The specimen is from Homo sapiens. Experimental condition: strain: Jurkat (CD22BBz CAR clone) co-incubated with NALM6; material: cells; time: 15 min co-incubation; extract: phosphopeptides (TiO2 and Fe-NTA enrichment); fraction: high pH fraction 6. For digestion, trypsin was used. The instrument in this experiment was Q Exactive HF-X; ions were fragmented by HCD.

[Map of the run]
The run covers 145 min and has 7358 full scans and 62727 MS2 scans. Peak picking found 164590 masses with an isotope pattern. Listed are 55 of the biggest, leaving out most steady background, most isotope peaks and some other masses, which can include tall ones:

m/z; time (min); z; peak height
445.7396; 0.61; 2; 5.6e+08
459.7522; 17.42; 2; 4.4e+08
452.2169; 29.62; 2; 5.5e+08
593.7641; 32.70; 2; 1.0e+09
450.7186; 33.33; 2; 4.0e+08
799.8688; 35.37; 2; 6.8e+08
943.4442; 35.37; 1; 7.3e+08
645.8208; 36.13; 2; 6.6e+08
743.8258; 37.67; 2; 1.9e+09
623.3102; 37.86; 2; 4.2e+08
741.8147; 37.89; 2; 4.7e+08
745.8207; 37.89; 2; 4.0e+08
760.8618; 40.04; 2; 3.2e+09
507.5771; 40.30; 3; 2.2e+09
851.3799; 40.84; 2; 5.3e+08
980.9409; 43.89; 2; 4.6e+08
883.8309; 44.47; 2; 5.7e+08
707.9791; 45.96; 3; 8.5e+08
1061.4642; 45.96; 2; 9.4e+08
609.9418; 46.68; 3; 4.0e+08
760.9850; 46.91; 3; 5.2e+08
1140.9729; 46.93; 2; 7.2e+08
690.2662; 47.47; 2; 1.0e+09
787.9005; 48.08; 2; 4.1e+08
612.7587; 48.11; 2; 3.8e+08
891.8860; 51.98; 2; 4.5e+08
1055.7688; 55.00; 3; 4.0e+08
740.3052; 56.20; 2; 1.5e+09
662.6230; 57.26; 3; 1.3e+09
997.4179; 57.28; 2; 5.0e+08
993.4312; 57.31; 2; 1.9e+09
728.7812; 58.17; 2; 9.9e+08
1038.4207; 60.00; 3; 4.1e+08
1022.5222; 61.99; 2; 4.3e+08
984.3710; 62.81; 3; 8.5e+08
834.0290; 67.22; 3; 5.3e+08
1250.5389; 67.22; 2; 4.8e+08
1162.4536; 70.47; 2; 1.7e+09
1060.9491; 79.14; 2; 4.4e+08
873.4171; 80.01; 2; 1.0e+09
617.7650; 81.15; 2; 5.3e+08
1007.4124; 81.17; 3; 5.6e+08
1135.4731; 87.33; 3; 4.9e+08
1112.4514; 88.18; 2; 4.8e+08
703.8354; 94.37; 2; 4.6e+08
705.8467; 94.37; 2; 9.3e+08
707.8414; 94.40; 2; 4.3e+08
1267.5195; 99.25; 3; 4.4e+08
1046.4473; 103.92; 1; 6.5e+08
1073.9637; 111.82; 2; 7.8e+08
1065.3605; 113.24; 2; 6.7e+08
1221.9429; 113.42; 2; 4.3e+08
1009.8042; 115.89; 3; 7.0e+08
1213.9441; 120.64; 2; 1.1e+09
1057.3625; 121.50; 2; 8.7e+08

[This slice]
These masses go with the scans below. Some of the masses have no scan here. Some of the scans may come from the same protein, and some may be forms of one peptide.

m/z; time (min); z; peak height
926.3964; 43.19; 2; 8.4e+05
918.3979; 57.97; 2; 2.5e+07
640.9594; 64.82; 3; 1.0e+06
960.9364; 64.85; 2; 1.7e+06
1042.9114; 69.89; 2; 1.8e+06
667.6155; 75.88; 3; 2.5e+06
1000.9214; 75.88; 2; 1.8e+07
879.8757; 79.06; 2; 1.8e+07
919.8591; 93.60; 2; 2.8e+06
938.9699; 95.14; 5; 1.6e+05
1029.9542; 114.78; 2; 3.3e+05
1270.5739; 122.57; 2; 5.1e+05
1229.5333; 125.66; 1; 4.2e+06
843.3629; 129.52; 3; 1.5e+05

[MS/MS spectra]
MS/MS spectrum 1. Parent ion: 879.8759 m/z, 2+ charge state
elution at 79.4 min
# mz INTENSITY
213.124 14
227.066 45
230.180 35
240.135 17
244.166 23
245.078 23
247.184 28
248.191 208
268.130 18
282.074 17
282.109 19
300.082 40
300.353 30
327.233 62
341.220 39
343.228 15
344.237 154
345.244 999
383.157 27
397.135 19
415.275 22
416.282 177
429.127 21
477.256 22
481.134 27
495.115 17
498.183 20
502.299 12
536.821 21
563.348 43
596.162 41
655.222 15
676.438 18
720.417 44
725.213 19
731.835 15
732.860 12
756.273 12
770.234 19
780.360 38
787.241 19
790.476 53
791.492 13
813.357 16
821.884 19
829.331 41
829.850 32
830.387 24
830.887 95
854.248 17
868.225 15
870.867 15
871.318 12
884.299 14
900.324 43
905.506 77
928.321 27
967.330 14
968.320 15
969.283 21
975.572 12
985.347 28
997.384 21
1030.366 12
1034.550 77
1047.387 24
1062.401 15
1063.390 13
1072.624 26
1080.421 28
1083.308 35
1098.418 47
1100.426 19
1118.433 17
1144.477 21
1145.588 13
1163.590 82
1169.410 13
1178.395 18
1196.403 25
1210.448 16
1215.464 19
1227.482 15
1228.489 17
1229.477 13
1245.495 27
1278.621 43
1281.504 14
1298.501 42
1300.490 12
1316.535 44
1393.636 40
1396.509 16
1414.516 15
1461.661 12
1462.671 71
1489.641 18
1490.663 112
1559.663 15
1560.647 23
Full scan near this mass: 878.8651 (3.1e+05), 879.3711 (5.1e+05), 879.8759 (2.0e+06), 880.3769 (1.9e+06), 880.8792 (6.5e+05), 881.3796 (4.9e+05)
Peak labels: 248.19 y2, 345.24 y3, 416.28 y4, 563.35 y5, 676.44 y6, 790.48 y7, 905.51 y8, 1034.55 y9, 1163.59 y10, 1278.62 y11, 1393.64 y12, 1560.65 y13, 481.13 b4, 596.16 b5, 725.21 b6, 854.25 b7, 969.28 b8, 1083.31 b9, 1196.40 b10, 1414.52 b12, 230.18 y2-H2O, 327.23 y3-H2O, 1145.59 y10-H2O, 1462.67 y13-H3PO4, 731.84 y13-H3PO4^2, 780.36 y14-H3PO4^2, 268.13 b3-H3PO4, 383.16 b4-H3PO4, 498.18 b5-H3PO4, 756.27 b7-H3PO4, 985.35 b9-H3PO4, 1098.42 b10-H3PO4, 1178.40 b10-H2O, 1245.50 b11-H3PO4, 1316.54 b12-H3PO4, 1396.51 b12-H2O, 830.89 parent-H3PO4^2, 870.87 parent-H2O^2, 227.07 internal-DE-H2O, 245.08 internal-DE, 495.12 internal-PS(ph)DD
Hits:
#1 TPS(ph)DDEEDNLFAPPK(+4) (confidence 0.98)
From: WASH complex subunit 2A (WASHC2A, Q641Q2) (or a close relative)

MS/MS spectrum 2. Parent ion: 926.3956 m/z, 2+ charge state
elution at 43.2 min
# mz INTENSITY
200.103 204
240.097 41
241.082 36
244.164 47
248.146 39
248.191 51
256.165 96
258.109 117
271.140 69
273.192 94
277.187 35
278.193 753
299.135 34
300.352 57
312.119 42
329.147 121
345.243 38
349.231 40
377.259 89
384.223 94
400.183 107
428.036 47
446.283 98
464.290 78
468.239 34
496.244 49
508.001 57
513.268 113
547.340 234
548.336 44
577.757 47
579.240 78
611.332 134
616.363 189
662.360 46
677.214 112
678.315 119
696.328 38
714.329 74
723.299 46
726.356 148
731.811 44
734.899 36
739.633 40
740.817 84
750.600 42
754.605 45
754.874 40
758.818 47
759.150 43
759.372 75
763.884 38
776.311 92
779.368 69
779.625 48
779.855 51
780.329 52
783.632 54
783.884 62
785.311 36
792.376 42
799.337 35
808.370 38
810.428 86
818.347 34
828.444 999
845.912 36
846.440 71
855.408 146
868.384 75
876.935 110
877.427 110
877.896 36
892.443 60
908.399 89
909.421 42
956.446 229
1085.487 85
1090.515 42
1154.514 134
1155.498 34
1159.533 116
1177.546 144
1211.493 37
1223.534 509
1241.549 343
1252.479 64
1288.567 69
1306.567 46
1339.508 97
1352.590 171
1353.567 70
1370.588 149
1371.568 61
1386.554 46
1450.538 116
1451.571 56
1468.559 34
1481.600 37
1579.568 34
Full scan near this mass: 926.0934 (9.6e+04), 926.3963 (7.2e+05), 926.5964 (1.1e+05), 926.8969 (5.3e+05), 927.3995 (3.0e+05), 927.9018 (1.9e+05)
Peak labels: 278.19 y2, 377.26 y3, 464.29 y4, 611.33 y5, 726.36 y6, 855.41 y7, 956.45 y8, 1085.49 y9, 1252.48 y10, 1339.51 y11, 1468.56 y12, 256.17 b3, 384.22 b4, 513.27 b5, 446.28 y4-H2O, 662.36 y6-CH4SO, 892.44 y8-CH4SO, 1154.51 y10-H3PO4, 577.76 y10-H3PO4^2, 1241.55 y11-H3PO4, 1370.59 y12-H3PO4, 1450.54 y12-H2O, 1579.57 y13-NH3, 496.24 b5-NH3, 271.14 internal-AAQ, 329.15 internal-AQE, 400.18 internal-AAQE
Hits:
#1 LAAQESS(ph)ETEDM(ox)SVPR(+6) (confidence 0.99)
From: WASH complex subunit 2A (WASHC2A, Q641Q2)

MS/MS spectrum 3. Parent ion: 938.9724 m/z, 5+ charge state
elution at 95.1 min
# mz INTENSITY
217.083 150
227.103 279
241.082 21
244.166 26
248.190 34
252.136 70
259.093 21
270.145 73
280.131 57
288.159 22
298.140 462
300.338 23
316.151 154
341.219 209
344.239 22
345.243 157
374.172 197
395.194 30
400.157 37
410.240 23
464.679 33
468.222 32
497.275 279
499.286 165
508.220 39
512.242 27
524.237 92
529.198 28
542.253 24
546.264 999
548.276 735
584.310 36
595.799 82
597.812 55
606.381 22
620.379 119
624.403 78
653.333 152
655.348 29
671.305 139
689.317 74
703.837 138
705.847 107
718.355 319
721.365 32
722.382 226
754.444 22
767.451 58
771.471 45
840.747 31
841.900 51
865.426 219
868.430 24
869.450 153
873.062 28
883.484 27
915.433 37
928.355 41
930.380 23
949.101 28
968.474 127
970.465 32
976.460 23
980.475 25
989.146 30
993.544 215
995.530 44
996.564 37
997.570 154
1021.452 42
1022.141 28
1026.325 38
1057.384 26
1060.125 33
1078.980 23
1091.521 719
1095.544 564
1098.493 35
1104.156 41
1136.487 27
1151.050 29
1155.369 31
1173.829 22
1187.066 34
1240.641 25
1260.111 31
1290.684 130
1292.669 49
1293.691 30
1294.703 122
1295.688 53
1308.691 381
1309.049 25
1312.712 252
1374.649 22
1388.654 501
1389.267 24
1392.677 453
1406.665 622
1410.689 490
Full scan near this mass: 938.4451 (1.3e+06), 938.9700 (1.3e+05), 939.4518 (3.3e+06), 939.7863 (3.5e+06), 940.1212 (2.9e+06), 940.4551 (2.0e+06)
Peak labels: 248.19 y2, 754.44 y6, 883.48 y7, 996.56 y8, 1240.64 y10, 873.06 y21^3, 949.10 y23^3, 1021.45 y25^3, 1136.49 y28^3, 468.22 b4, 1026.33 b8, 1155.37 b9, 1151.05 b28^3, 1260.11 y21-H3PO4^2, 400.16 b7-H3PO4^2, 928.36 b8-H3PO4, 464.68 b8-H3PO4^2, 1057.38 b9-H3PO4, 529.20 b9-H3PO4^2
Hits:
#1 HTTQM(ox)S(ph)DEEEDDDGC(cam)DLFADS(ph)EK(+4)EEEDIEDIEENTR(+6)PK(+4) (confidence 0.75)
#2 HT(ph)TQM(ox)SDEEEDDDGC(cam)DLFADS(ph)EK(+4)EEEDIEDIEENTR(+6)PK(+4) (confidence 0.05)
The site of the modification is ambiguous.
From: WASH complex subunit 2A (WASHC2A, Q641Q2) (or a close relative)

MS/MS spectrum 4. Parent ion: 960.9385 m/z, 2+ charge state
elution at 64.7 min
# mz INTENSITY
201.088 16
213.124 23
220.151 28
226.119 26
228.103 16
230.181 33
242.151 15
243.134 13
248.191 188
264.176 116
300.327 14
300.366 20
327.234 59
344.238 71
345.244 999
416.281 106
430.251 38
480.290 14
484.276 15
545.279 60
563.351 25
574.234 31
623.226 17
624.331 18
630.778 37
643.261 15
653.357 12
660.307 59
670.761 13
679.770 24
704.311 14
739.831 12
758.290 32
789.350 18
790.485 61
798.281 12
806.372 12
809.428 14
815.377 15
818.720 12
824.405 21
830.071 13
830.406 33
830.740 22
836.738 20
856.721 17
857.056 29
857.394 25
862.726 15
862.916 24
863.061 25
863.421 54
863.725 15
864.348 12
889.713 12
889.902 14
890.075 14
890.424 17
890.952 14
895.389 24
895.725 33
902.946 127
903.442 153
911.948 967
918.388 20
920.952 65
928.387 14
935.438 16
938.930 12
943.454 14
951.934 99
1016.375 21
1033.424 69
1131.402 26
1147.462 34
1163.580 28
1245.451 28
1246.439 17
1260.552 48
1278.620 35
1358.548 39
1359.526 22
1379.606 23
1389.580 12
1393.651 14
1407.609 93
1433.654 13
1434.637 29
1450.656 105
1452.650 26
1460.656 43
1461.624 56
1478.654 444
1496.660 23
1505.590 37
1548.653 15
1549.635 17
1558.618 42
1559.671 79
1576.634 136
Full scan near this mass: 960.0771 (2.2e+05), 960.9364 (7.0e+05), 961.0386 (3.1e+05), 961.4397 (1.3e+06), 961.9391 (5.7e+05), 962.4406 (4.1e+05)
Compared with scan 1, the neutral mass is about 162.13 Da heavier. The peaks in common include that scan's y2, y3, y4, y5, y7, y10, y11 and y12. Shifted by that mass: scan 1's b4 to 643.26 (b5 here), b5 to 758.29 (b6 here), b7 to 1016.38 (b8 here), b8 to 1131.40 (b9 here), b9 to 1245.45 (b10 here).
Peak labels: 248.19 y2, 345.24 y3, 416.28 y4, 563.35 y5, 790.49 y7, 1163.58 y10, 1278.62 y11, 1393.65 y12, 264.18 b2, 643.26 b5, 758.29 b6, 1016.38 b8, 1131.40 b9, 1245.45 b10, 623.23 b10^2, 1358.55 b11, 679.77 b11^2, 1505.59 b12, 1576.63 b13, 230.18 y2-H2O, 327.23 y3-H2O, 430.25 b4-H3PO4, 545.28 b5-H3PO4, 660.31 b6-H3PO4, 789.35 b7-H3PO4, 918.39 b8-H3PO4, 1033.42 b9-H3PO4, 1147.46 b10-H3PO4, 574.23 b10-H3PO4^2, 1260.55 b11-H3PO4, 630.78 b11-H3PO4^2, 670.76 b11-H2O^2, 1407.61 b12-H3PO4, 704.31 b12-H3PO4^2, 1478.65 b13-H3PO4, 1558.62 b13-H2O, 739.83 b13-H3PO4^2, 911.95 parent-H3PO4^2, 951.93 parent-H2O^2
Hits:
#1 R(+6)TPS(ph)DDEEDNLFAPPK(+4) (confidence 0.90)
#2 R(+6)T(ph)PSDDEEDNLFAPPK(+4) (confidence 0.05)
The site of the modification is ambiguous.
From: WASH complex subunit 2A (WASHC2A, Q641Q2) (or a close relative)

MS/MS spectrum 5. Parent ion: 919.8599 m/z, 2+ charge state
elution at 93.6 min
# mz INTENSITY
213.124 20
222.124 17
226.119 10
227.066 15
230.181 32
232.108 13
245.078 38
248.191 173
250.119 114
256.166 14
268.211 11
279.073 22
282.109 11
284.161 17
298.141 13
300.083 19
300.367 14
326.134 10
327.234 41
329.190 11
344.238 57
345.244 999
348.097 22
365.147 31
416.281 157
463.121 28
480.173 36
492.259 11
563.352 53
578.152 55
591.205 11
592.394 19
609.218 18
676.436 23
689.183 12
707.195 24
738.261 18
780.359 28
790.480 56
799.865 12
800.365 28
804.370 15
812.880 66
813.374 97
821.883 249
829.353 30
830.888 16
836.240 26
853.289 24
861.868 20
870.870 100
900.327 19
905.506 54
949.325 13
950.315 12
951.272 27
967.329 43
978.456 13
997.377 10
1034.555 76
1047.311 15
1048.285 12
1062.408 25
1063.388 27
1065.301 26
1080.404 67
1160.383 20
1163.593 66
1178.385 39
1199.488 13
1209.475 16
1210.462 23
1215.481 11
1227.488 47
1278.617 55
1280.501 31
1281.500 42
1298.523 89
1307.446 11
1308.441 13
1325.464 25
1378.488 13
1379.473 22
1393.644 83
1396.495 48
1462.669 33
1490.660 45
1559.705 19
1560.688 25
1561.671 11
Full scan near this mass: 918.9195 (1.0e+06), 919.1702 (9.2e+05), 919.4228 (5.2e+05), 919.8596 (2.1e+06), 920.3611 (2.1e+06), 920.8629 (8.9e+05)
Relative to scan 1, this peptide measures about 79.97 Da heavier. The peaks in common include scan 1's y5, y6, y7, y8, y9, y10, y11 and y12.
Peak labels: 248.19 y2, 345.24 y3, 416.28 y4, 563.35 y5, 676.44 y6, 790.48 y7, 905.51 y8, 1034.56 y9, 1163.59 y10, 1278.62 y11, 1393.64 y12, 829.35 y14^2, 279.07 b2, 230.18 y2-H2O, 327.23 y3-H2O, 1462.67 y13-H3PO4, 1559.71 y14-H3PO4, 780.36 y14-H3PO4^2, 348.10 b3-H3PO4, 463.12 b4-H3PO4, 578.15 b5-H3PO4, 707.20 b6-H3PO4, 836.24 b7-H3PO4, 951.27 b8-H3PO4, 1065.30 b9-H3PO4, 1178.39 b10-H3PO4, 1325.46 b11-H3PO4, 1396.50 b12-H3PO4, 870.87 parent-H3PO4^2, 227.07 internal-DE-H2O, 245.08 internal-DE
Hits:
#1 T(ph)PS(ph)DDEEDNLFAPPK(+4) (confidence 0.99)
From: WASH complex subunit 2A (WASHC2A, Q641Q2) (or a close relative)

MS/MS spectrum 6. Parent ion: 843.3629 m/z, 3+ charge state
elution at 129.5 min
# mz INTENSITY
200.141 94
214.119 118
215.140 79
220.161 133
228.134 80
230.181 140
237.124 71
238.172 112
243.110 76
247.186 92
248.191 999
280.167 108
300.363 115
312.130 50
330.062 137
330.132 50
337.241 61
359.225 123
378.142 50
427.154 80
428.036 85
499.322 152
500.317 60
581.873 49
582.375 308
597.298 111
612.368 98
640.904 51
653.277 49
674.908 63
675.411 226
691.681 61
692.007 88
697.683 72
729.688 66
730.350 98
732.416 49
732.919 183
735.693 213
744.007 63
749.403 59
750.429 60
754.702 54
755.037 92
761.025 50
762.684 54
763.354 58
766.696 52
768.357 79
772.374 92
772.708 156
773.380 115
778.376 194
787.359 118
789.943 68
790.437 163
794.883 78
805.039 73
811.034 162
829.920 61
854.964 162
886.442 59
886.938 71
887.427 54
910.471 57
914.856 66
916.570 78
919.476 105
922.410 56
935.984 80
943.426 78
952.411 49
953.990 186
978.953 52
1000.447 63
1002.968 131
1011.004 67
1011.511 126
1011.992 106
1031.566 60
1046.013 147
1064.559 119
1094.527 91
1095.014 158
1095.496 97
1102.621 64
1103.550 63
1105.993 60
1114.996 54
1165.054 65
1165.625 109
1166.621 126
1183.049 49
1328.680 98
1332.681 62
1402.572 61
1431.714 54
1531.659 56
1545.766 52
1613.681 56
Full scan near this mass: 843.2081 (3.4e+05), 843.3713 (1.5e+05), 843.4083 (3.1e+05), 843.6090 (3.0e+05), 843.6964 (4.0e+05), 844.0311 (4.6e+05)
Peak labels: 248.19 y2, 582.38 y10^2, 674.91 y12^2, 789.94 y14^2, 243.11 b3, 230.18 y2-H2O, 359.23 y3-H2O, 910.47 y16-NH3^2, 1011.00 y18-H3PO4^2, 312.13 b4-H3PO4, 427.15 b5-H3PO4, 1011.51 y18-H3PO4^2+i
Hits:
#1 AGNS(ph)DS(ph)EEDDANGR(+6)VELILEPK(+4) (confidence 0.90)
From: WASH complex subunit 2A (WASHC2A, Q641Q2) (or a close relative)

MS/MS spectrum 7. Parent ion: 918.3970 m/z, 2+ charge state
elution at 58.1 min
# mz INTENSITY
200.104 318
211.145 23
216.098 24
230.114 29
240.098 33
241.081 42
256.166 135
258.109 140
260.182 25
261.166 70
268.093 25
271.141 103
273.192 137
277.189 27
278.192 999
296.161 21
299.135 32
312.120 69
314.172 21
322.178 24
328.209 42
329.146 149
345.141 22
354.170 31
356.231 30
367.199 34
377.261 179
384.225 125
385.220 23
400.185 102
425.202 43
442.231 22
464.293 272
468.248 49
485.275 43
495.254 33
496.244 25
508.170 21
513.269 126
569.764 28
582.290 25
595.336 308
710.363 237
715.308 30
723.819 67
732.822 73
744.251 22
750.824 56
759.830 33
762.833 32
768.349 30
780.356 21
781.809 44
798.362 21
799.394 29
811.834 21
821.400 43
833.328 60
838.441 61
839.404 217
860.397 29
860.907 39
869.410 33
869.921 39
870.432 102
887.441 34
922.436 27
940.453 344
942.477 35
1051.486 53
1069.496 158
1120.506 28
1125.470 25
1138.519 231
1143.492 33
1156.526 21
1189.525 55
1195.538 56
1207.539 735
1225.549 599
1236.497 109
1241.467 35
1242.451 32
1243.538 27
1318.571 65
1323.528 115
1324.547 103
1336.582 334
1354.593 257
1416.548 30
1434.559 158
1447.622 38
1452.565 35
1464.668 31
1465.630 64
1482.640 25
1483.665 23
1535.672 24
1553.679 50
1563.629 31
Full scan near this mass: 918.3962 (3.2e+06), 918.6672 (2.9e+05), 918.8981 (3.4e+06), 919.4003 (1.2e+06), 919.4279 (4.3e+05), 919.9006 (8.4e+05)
Compared with scan 2, this peptide measures about 16.00 Da lighter. Shared peaks include scan 2's b3, b4, b5, y2, y3 and y4. Shifted by that mass: that scan's y5 to 595.34, y6 to 710.36, y7 to 839.40, y8 to 940.45, y9 to 1069.50.
Peak labels: 278.19 y2, 377.26 y3, 464.29 y4, 595.34 y5, 710.36 y6, 839.40 y7, 940.45 y8, 1069.50 y9, 1236.50 y10, 1323.53 y11, 1452.57 y12, 256.17 b3, 384.23 b4, 513.27 b5, 1241.47 b11, 260.18 y2-H2O, 261.17 y2-NH3, 821.40 y7-H2O, 922.44 y8-H2O, 1051.49 y9-H2O, 1138.52 y10-H3PO4, 569.76 y10-H3PO4^2, 1225.55 y11-H3PO4, 1354.59 y12-H3PO4, 1434.56 y12-H2O, 1482.64 y13-H3PO4, 781.81 y13-H2O^2, 1553.68 y14-H3PO4, 367.20 b4-NH3, 495.25 b5-H2O, 496.24 b5-NH3, 582.29 b6-H2O, 798.36 b8-H3PO4, 1143.49 b11-H3PO4, 356.23 a4, 485.28 a5, 869.41 parent-H3PO4^2, 200.10 internal-AQ, 230.11 internal-QE-CO, 240.10 internal-QE-H2O, 258.11 internal-QE, 271.14 internal-AAQ, 329.15 internal-AQE, 345.14 internal-QES, 400.19 internal-AAQE
Hits:
#1 LAAQESS(ph)ETEDMSVPR(+6) (confidence 0.99)
From: WASH complex subunit 2A (WASHC2A, Q641Q2)

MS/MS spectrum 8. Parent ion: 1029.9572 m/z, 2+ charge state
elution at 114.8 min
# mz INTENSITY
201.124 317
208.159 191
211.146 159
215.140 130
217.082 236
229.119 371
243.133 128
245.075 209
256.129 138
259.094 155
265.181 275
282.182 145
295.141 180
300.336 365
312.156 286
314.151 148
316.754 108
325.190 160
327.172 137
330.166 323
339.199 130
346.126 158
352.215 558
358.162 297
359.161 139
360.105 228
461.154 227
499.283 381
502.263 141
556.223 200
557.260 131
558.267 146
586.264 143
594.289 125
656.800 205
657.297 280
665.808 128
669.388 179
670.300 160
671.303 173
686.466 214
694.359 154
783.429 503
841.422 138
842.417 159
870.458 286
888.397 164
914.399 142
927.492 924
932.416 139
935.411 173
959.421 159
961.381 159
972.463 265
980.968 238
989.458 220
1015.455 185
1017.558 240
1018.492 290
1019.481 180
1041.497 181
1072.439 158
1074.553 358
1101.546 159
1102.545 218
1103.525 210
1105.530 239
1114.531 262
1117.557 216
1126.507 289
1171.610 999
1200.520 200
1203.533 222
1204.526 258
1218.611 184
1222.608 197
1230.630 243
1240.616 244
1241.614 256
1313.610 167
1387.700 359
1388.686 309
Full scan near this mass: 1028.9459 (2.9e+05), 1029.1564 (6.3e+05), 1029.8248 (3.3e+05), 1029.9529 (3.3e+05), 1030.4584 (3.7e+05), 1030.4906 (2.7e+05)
Peak labels: 208.16 y2, 265.18 y3, 352.22 y4, 499.28 y5, 669.39 y7, 783.43 y9, 870.46 y10, 927.49 y11, 1074.55 y12, 1171.61 y13, 215.14 b2, 330.17 b3, 1240.62 y14-H3PO4, 1387.70 y15-H3PO4, 694.36 y15-H3PO4^2, 312.16 b3-H2O, 556.22 b5-H2O, 980.97 parent-H3PO4^2, 346.13 internal-TDE, 360.11 internal-DED, 461.15 internal-TDED, 1241.61 y14-H3PO4+i
Hits:
#1 LTDEDFS(ph)PFGSGGGLFSGGK(+4) (confidence 0.99)
From: WASH complex subunit 2A (WASHC2A, Q641Q2) (or a close relative)

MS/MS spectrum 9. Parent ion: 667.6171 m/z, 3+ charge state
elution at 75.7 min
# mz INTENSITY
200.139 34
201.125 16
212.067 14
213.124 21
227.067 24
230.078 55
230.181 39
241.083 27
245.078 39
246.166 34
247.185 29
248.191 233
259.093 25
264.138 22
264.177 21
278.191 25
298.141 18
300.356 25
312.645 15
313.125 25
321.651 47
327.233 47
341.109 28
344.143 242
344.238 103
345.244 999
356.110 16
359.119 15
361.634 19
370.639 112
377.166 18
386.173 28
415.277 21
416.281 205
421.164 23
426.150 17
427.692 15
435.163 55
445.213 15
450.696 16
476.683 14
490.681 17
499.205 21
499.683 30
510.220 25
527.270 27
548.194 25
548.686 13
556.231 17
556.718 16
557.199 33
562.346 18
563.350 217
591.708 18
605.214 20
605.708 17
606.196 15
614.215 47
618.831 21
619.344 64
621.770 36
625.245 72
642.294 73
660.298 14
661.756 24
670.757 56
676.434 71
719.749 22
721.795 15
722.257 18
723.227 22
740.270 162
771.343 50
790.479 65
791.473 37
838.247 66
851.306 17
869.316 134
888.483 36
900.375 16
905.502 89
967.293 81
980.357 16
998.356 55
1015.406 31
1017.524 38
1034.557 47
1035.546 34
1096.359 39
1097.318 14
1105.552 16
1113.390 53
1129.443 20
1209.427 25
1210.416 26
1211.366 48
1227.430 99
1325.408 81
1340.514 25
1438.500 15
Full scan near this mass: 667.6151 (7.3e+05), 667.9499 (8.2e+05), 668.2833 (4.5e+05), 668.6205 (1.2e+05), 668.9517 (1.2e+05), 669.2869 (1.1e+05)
Relative to scan 4, this peptide measures about 79.97 Da heavier. Recurring here: that scan's y2, y3, y4, y5 and y7. Moved by the same mass: scan 4's b2 to 344.14, b5 to 723.23, b6 to 838.25, b9 to 1211.37, b10 to 1325.41.
Peak labels: 248.19 y2, 345.24 y3, 416.28 y4, 563.35 y5, 676.43 y6, 790.48 y7, 905.50 y8, 1034.56 y9, 344.14 b2, 723.23 b5, 838.25 b6, 967.29 b7, 1211.37 b9, 1325.41 b10, 1438.50 b11, 719.75 b11^2, 230.18 y2-H2O, 327.23 y3-H2O, 888.48 y8-NH3, 1017.52 y9-NH3, 246.17 b2-H3PO4, 510.22 b4-H3PO4, 625.25 b5-H3PO4, 313.13 b5-H3PO4^2, 740.27 b6-H3PO4, 370.64 b6-H3PO4^2, 869.32 b7-H3PO4, 435.16 b7-H3PO4^2, 998.36 b8-H3PO4, 499.68 b8-H3PO4^2, 1113.39 b9-H3PO4, 557.20 b9-H3PO4^2, 1227.43 b10-H3PO4, 614.22 b10-H3PO4^2, 1340.51 b11-H3PO4, 670.76 b11-H3PO4^2, 227.07 internal-DE-H2O, 230.08 internal-DN, 241.08 internal-EE-H2O, 245.08 internal-DE, 259.09 internal-EE, 341.11 internal-EDN-H2O, 359.12 internal-EDN
Hits:
#1 R(+6)T(ph)PS(ph)DDEEDNLFAPPK(+4) (confidence 0.99)
From: WASH complex subunit 2A (WASHC2A, Q641Q2) (or a close relative)

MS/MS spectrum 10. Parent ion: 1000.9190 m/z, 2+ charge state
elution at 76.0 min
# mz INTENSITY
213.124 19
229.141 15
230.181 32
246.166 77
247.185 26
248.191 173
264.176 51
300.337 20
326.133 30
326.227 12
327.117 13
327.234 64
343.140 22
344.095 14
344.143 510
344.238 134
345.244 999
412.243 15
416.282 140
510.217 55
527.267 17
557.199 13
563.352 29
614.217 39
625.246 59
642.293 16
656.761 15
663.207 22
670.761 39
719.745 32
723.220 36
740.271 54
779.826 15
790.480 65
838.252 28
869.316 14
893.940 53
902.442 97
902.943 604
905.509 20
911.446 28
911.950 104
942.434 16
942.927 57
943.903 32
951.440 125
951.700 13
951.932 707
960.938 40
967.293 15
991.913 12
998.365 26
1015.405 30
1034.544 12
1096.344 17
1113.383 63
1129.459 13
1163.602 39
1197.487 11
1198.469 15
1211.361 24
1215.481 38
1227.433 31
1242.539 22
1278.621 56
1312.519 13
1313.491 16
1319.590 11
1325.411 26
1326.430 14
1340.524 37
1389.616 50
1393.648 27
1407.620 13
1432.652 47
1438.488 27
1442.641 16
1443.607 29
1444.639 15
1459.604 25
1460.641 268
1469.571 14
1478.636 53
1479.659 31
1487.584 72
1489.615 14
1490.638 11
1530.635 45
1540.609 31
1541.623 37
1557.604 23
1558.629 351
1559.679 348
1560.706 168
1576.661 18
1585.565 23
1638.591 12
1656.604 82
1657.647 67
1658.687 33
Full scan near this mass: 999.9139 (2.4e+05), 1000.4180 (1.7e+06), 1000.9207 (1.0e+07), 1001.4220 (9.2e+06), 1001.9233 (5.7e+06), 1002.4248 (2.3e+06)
The same neutral mass as scan 9, at another charge and at about the same time. Recurring here: that scan's b11^2, y2, y3, y4, y5, y7, y8 and y9.
Peak labels: 248.19 y2, 345.24 y3, 416.28 y4, 563.35 y5, 790.48 y7, 905.51 y8, 1034.54 y9, 1163.60 y10, 1278.62 y11, 1393.65 y12, 344.14 b2, 723.22 b5, 838.25 b6, 967.29 b7, 1096.34 b8, 1211.36 b9, 1325.41 b10, 663.21 b10^2, 1438.49 b11, 719.75 b11^2, 1585.57 b12, 1656.60 b13, 230.18 y2-H2O, 327.23 y3-H2O, 246.17 b2-H3PO4, 326.13 b2-H2O, 327.12 b2-NH3, 510.22 b4-H3PO4, 625.25 b5-H3PO4, 740.27 b6-H3PO4, 869.32 b7-H3PO4, 998.37 b8-H3PO4, 1113.38 b9-H3PO4, 557.20 b9-H3PO4^2, 1227.43 b10-H3PO4, 614.22 b10-H3PO4^2, 1340.52 b11-H3PO4, 670.76 b11-H3PO4^2, 1487.58 b12-H3PO4, 1558.63 b13-H3PO4, 1638.59 b13-H2O, 779.83 b13-H3PO4^2, 951.93 parent-H3PO4^2, 991.91 parent-H2O^2
Hits:
#1 R(+6)T(ph)PS(ph)DDEEDNLFAPPK(+4) (confidence 0.99)
From: WASH complex subunit 2A (WASHC2A, Q641Q2) (or a close relative)

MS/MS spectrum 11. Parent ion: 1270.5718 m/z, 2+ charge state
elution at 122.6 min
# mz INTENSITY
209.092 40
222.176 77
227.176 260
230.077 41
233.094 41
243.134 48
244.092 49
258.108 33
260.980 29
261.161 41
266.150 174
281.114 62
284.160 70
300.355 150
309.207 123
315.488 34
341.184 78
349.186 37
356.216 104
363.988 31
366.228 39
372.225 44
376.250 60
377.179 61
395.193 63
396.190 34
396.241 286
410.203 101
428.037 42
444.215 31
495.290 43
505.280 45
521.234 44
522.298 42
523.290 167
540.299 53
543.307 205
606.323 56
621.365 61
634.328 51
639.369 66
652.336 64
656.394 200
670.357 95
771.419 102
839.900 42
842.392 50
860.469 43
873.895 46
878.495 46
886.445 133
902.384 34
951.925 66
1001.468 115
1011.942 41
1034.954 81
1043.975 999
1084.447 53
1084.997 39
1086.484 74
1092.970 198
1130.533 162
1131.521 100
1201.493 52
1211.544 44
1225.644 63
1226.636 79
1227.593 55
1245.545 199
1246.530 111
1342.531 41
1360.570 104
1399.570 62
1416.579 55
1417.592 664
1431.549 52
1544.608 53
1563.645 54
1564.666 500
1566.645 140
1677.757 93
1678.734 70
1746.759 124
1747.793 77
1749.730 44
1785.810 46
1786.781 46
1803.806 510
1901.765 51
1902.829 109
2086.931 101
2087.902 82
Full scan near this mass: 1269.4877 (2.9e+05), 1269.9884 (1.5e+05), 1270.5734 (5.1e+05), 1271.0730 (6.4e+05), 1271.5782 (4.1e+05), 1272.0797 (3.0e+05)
Peak labels: 222.18 y2, 309.21 y3, 396.24 y4, 543.31 y5, 656.39 y6, 771.42 y7, 886.45 y8, 1001.47 y9, 1130.53 y10, 1245.55 y11, 1360.57 y12, 1417.59 y13, 1564.67 y14, 1677.76 y15, 1901.77 y17, 1092.97 y20^2, 227.18 b2, 356.22 b3, 540.30 b5, 639.37 b6, 1399.57 y13-H2O, 1746.76 y16-H3PO4, 873.90 y16-H3PO4^2, 1803.81 y17-H3PO4, 902.38 y17-H3PO4^2, 1902.83 y18-H3PO4, 951.93 y18-H3PO4^2, 2086.93 y20-H3PO4, 1043.98 y20-H3PO4^2, 1084.45 y20-NH3^2, 522.30 b5-H2O, 621.37 b6-H2O, 878.50 b9-H3PO4, 1786.78 b17-H3PO4, 243.13 internal-LE, 261.16 internal-LF, 266.15 internal-PSV-H2O, 284.16 internal-PSV, 341.18 internal-PSVG
Hits:
#1 LLEPSVGS(ph)LFGDDEDDDLFSSAK(+4) (confidence 0.99)
From: WASH complex subunit 2A (WASHC2A, Q641Q2) (or a close relative)

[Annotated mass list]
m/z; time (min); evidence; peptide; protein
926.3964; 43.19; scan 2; LAAQESS(ph)ETEDM(ox)SVPR(+6); WASHC2A
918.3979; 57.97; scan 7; LAAQESS(ph)ETEDMSVPR(+6); WASHC2A
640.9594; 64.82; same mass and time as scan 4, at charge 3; R(+6)TPS(ph)DDEEDNLFAPPK(+4) (site uncertain); WASHC2A (or a close relative)
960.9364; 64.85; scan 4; R(+6)TPS(ph)DDEEDNLFAPPK(+4) (site uncertain); WASHC2A (or a close relative)
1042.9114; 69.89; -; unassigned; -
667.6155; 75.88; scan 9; R(+6)T(ph)PS(ph)DDEEDNLFAPPK(+4); WASHC2A (or a close relative)
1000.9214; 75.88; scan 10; R(+6)T(ph)PS(ph)DDEEDNLFAPPK(+4); WASHC2A (or a close relative)
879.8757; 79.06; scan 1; TPS(ph)DDEEDNLFAPPK(+4); WASHC2A (or a close relative)
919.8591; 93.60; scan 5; T(ph)PS(ph)DDEEDNLFAPPK(+4); WASHC2A (or a close relative)
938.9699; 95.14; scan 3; HTTQM(ox)S(ph)DEEEDDDGC(cam)DLFADS(ph)EK(+4)EEEDIEDIEENTR(+6)PK(+4) (site uncertain); WASHC2A (or a close relative)
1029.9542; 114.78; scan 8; LTDEDFS(ph)PFGSGGGLFSGGK(+4); WASHC2A (or a close relative)
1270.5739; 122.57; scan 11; LLEPSVGS(ph)LFGDDEDDDLFSSAK(+4); WASHC2A (or a close relative)
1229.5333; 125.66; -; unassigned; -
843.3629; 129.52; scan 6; AGNS(ph)DS(ph)EEDDANGR(+6)VELILEPK(+4); WASHC2A (or a close relative)

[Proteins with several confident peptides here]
- Scans 1, 2, 3, 4, 5, 6, 7, 8, 9, 10 and 11: 7 peptides of WASH complex subunit 2A (WASHC2A, Q641Q2). These scans cover residues 155-176, 245-282, 330-365, 870-892 and 1048-1063 of its 1341 residues. 6 of the peptides could also come from a close relative.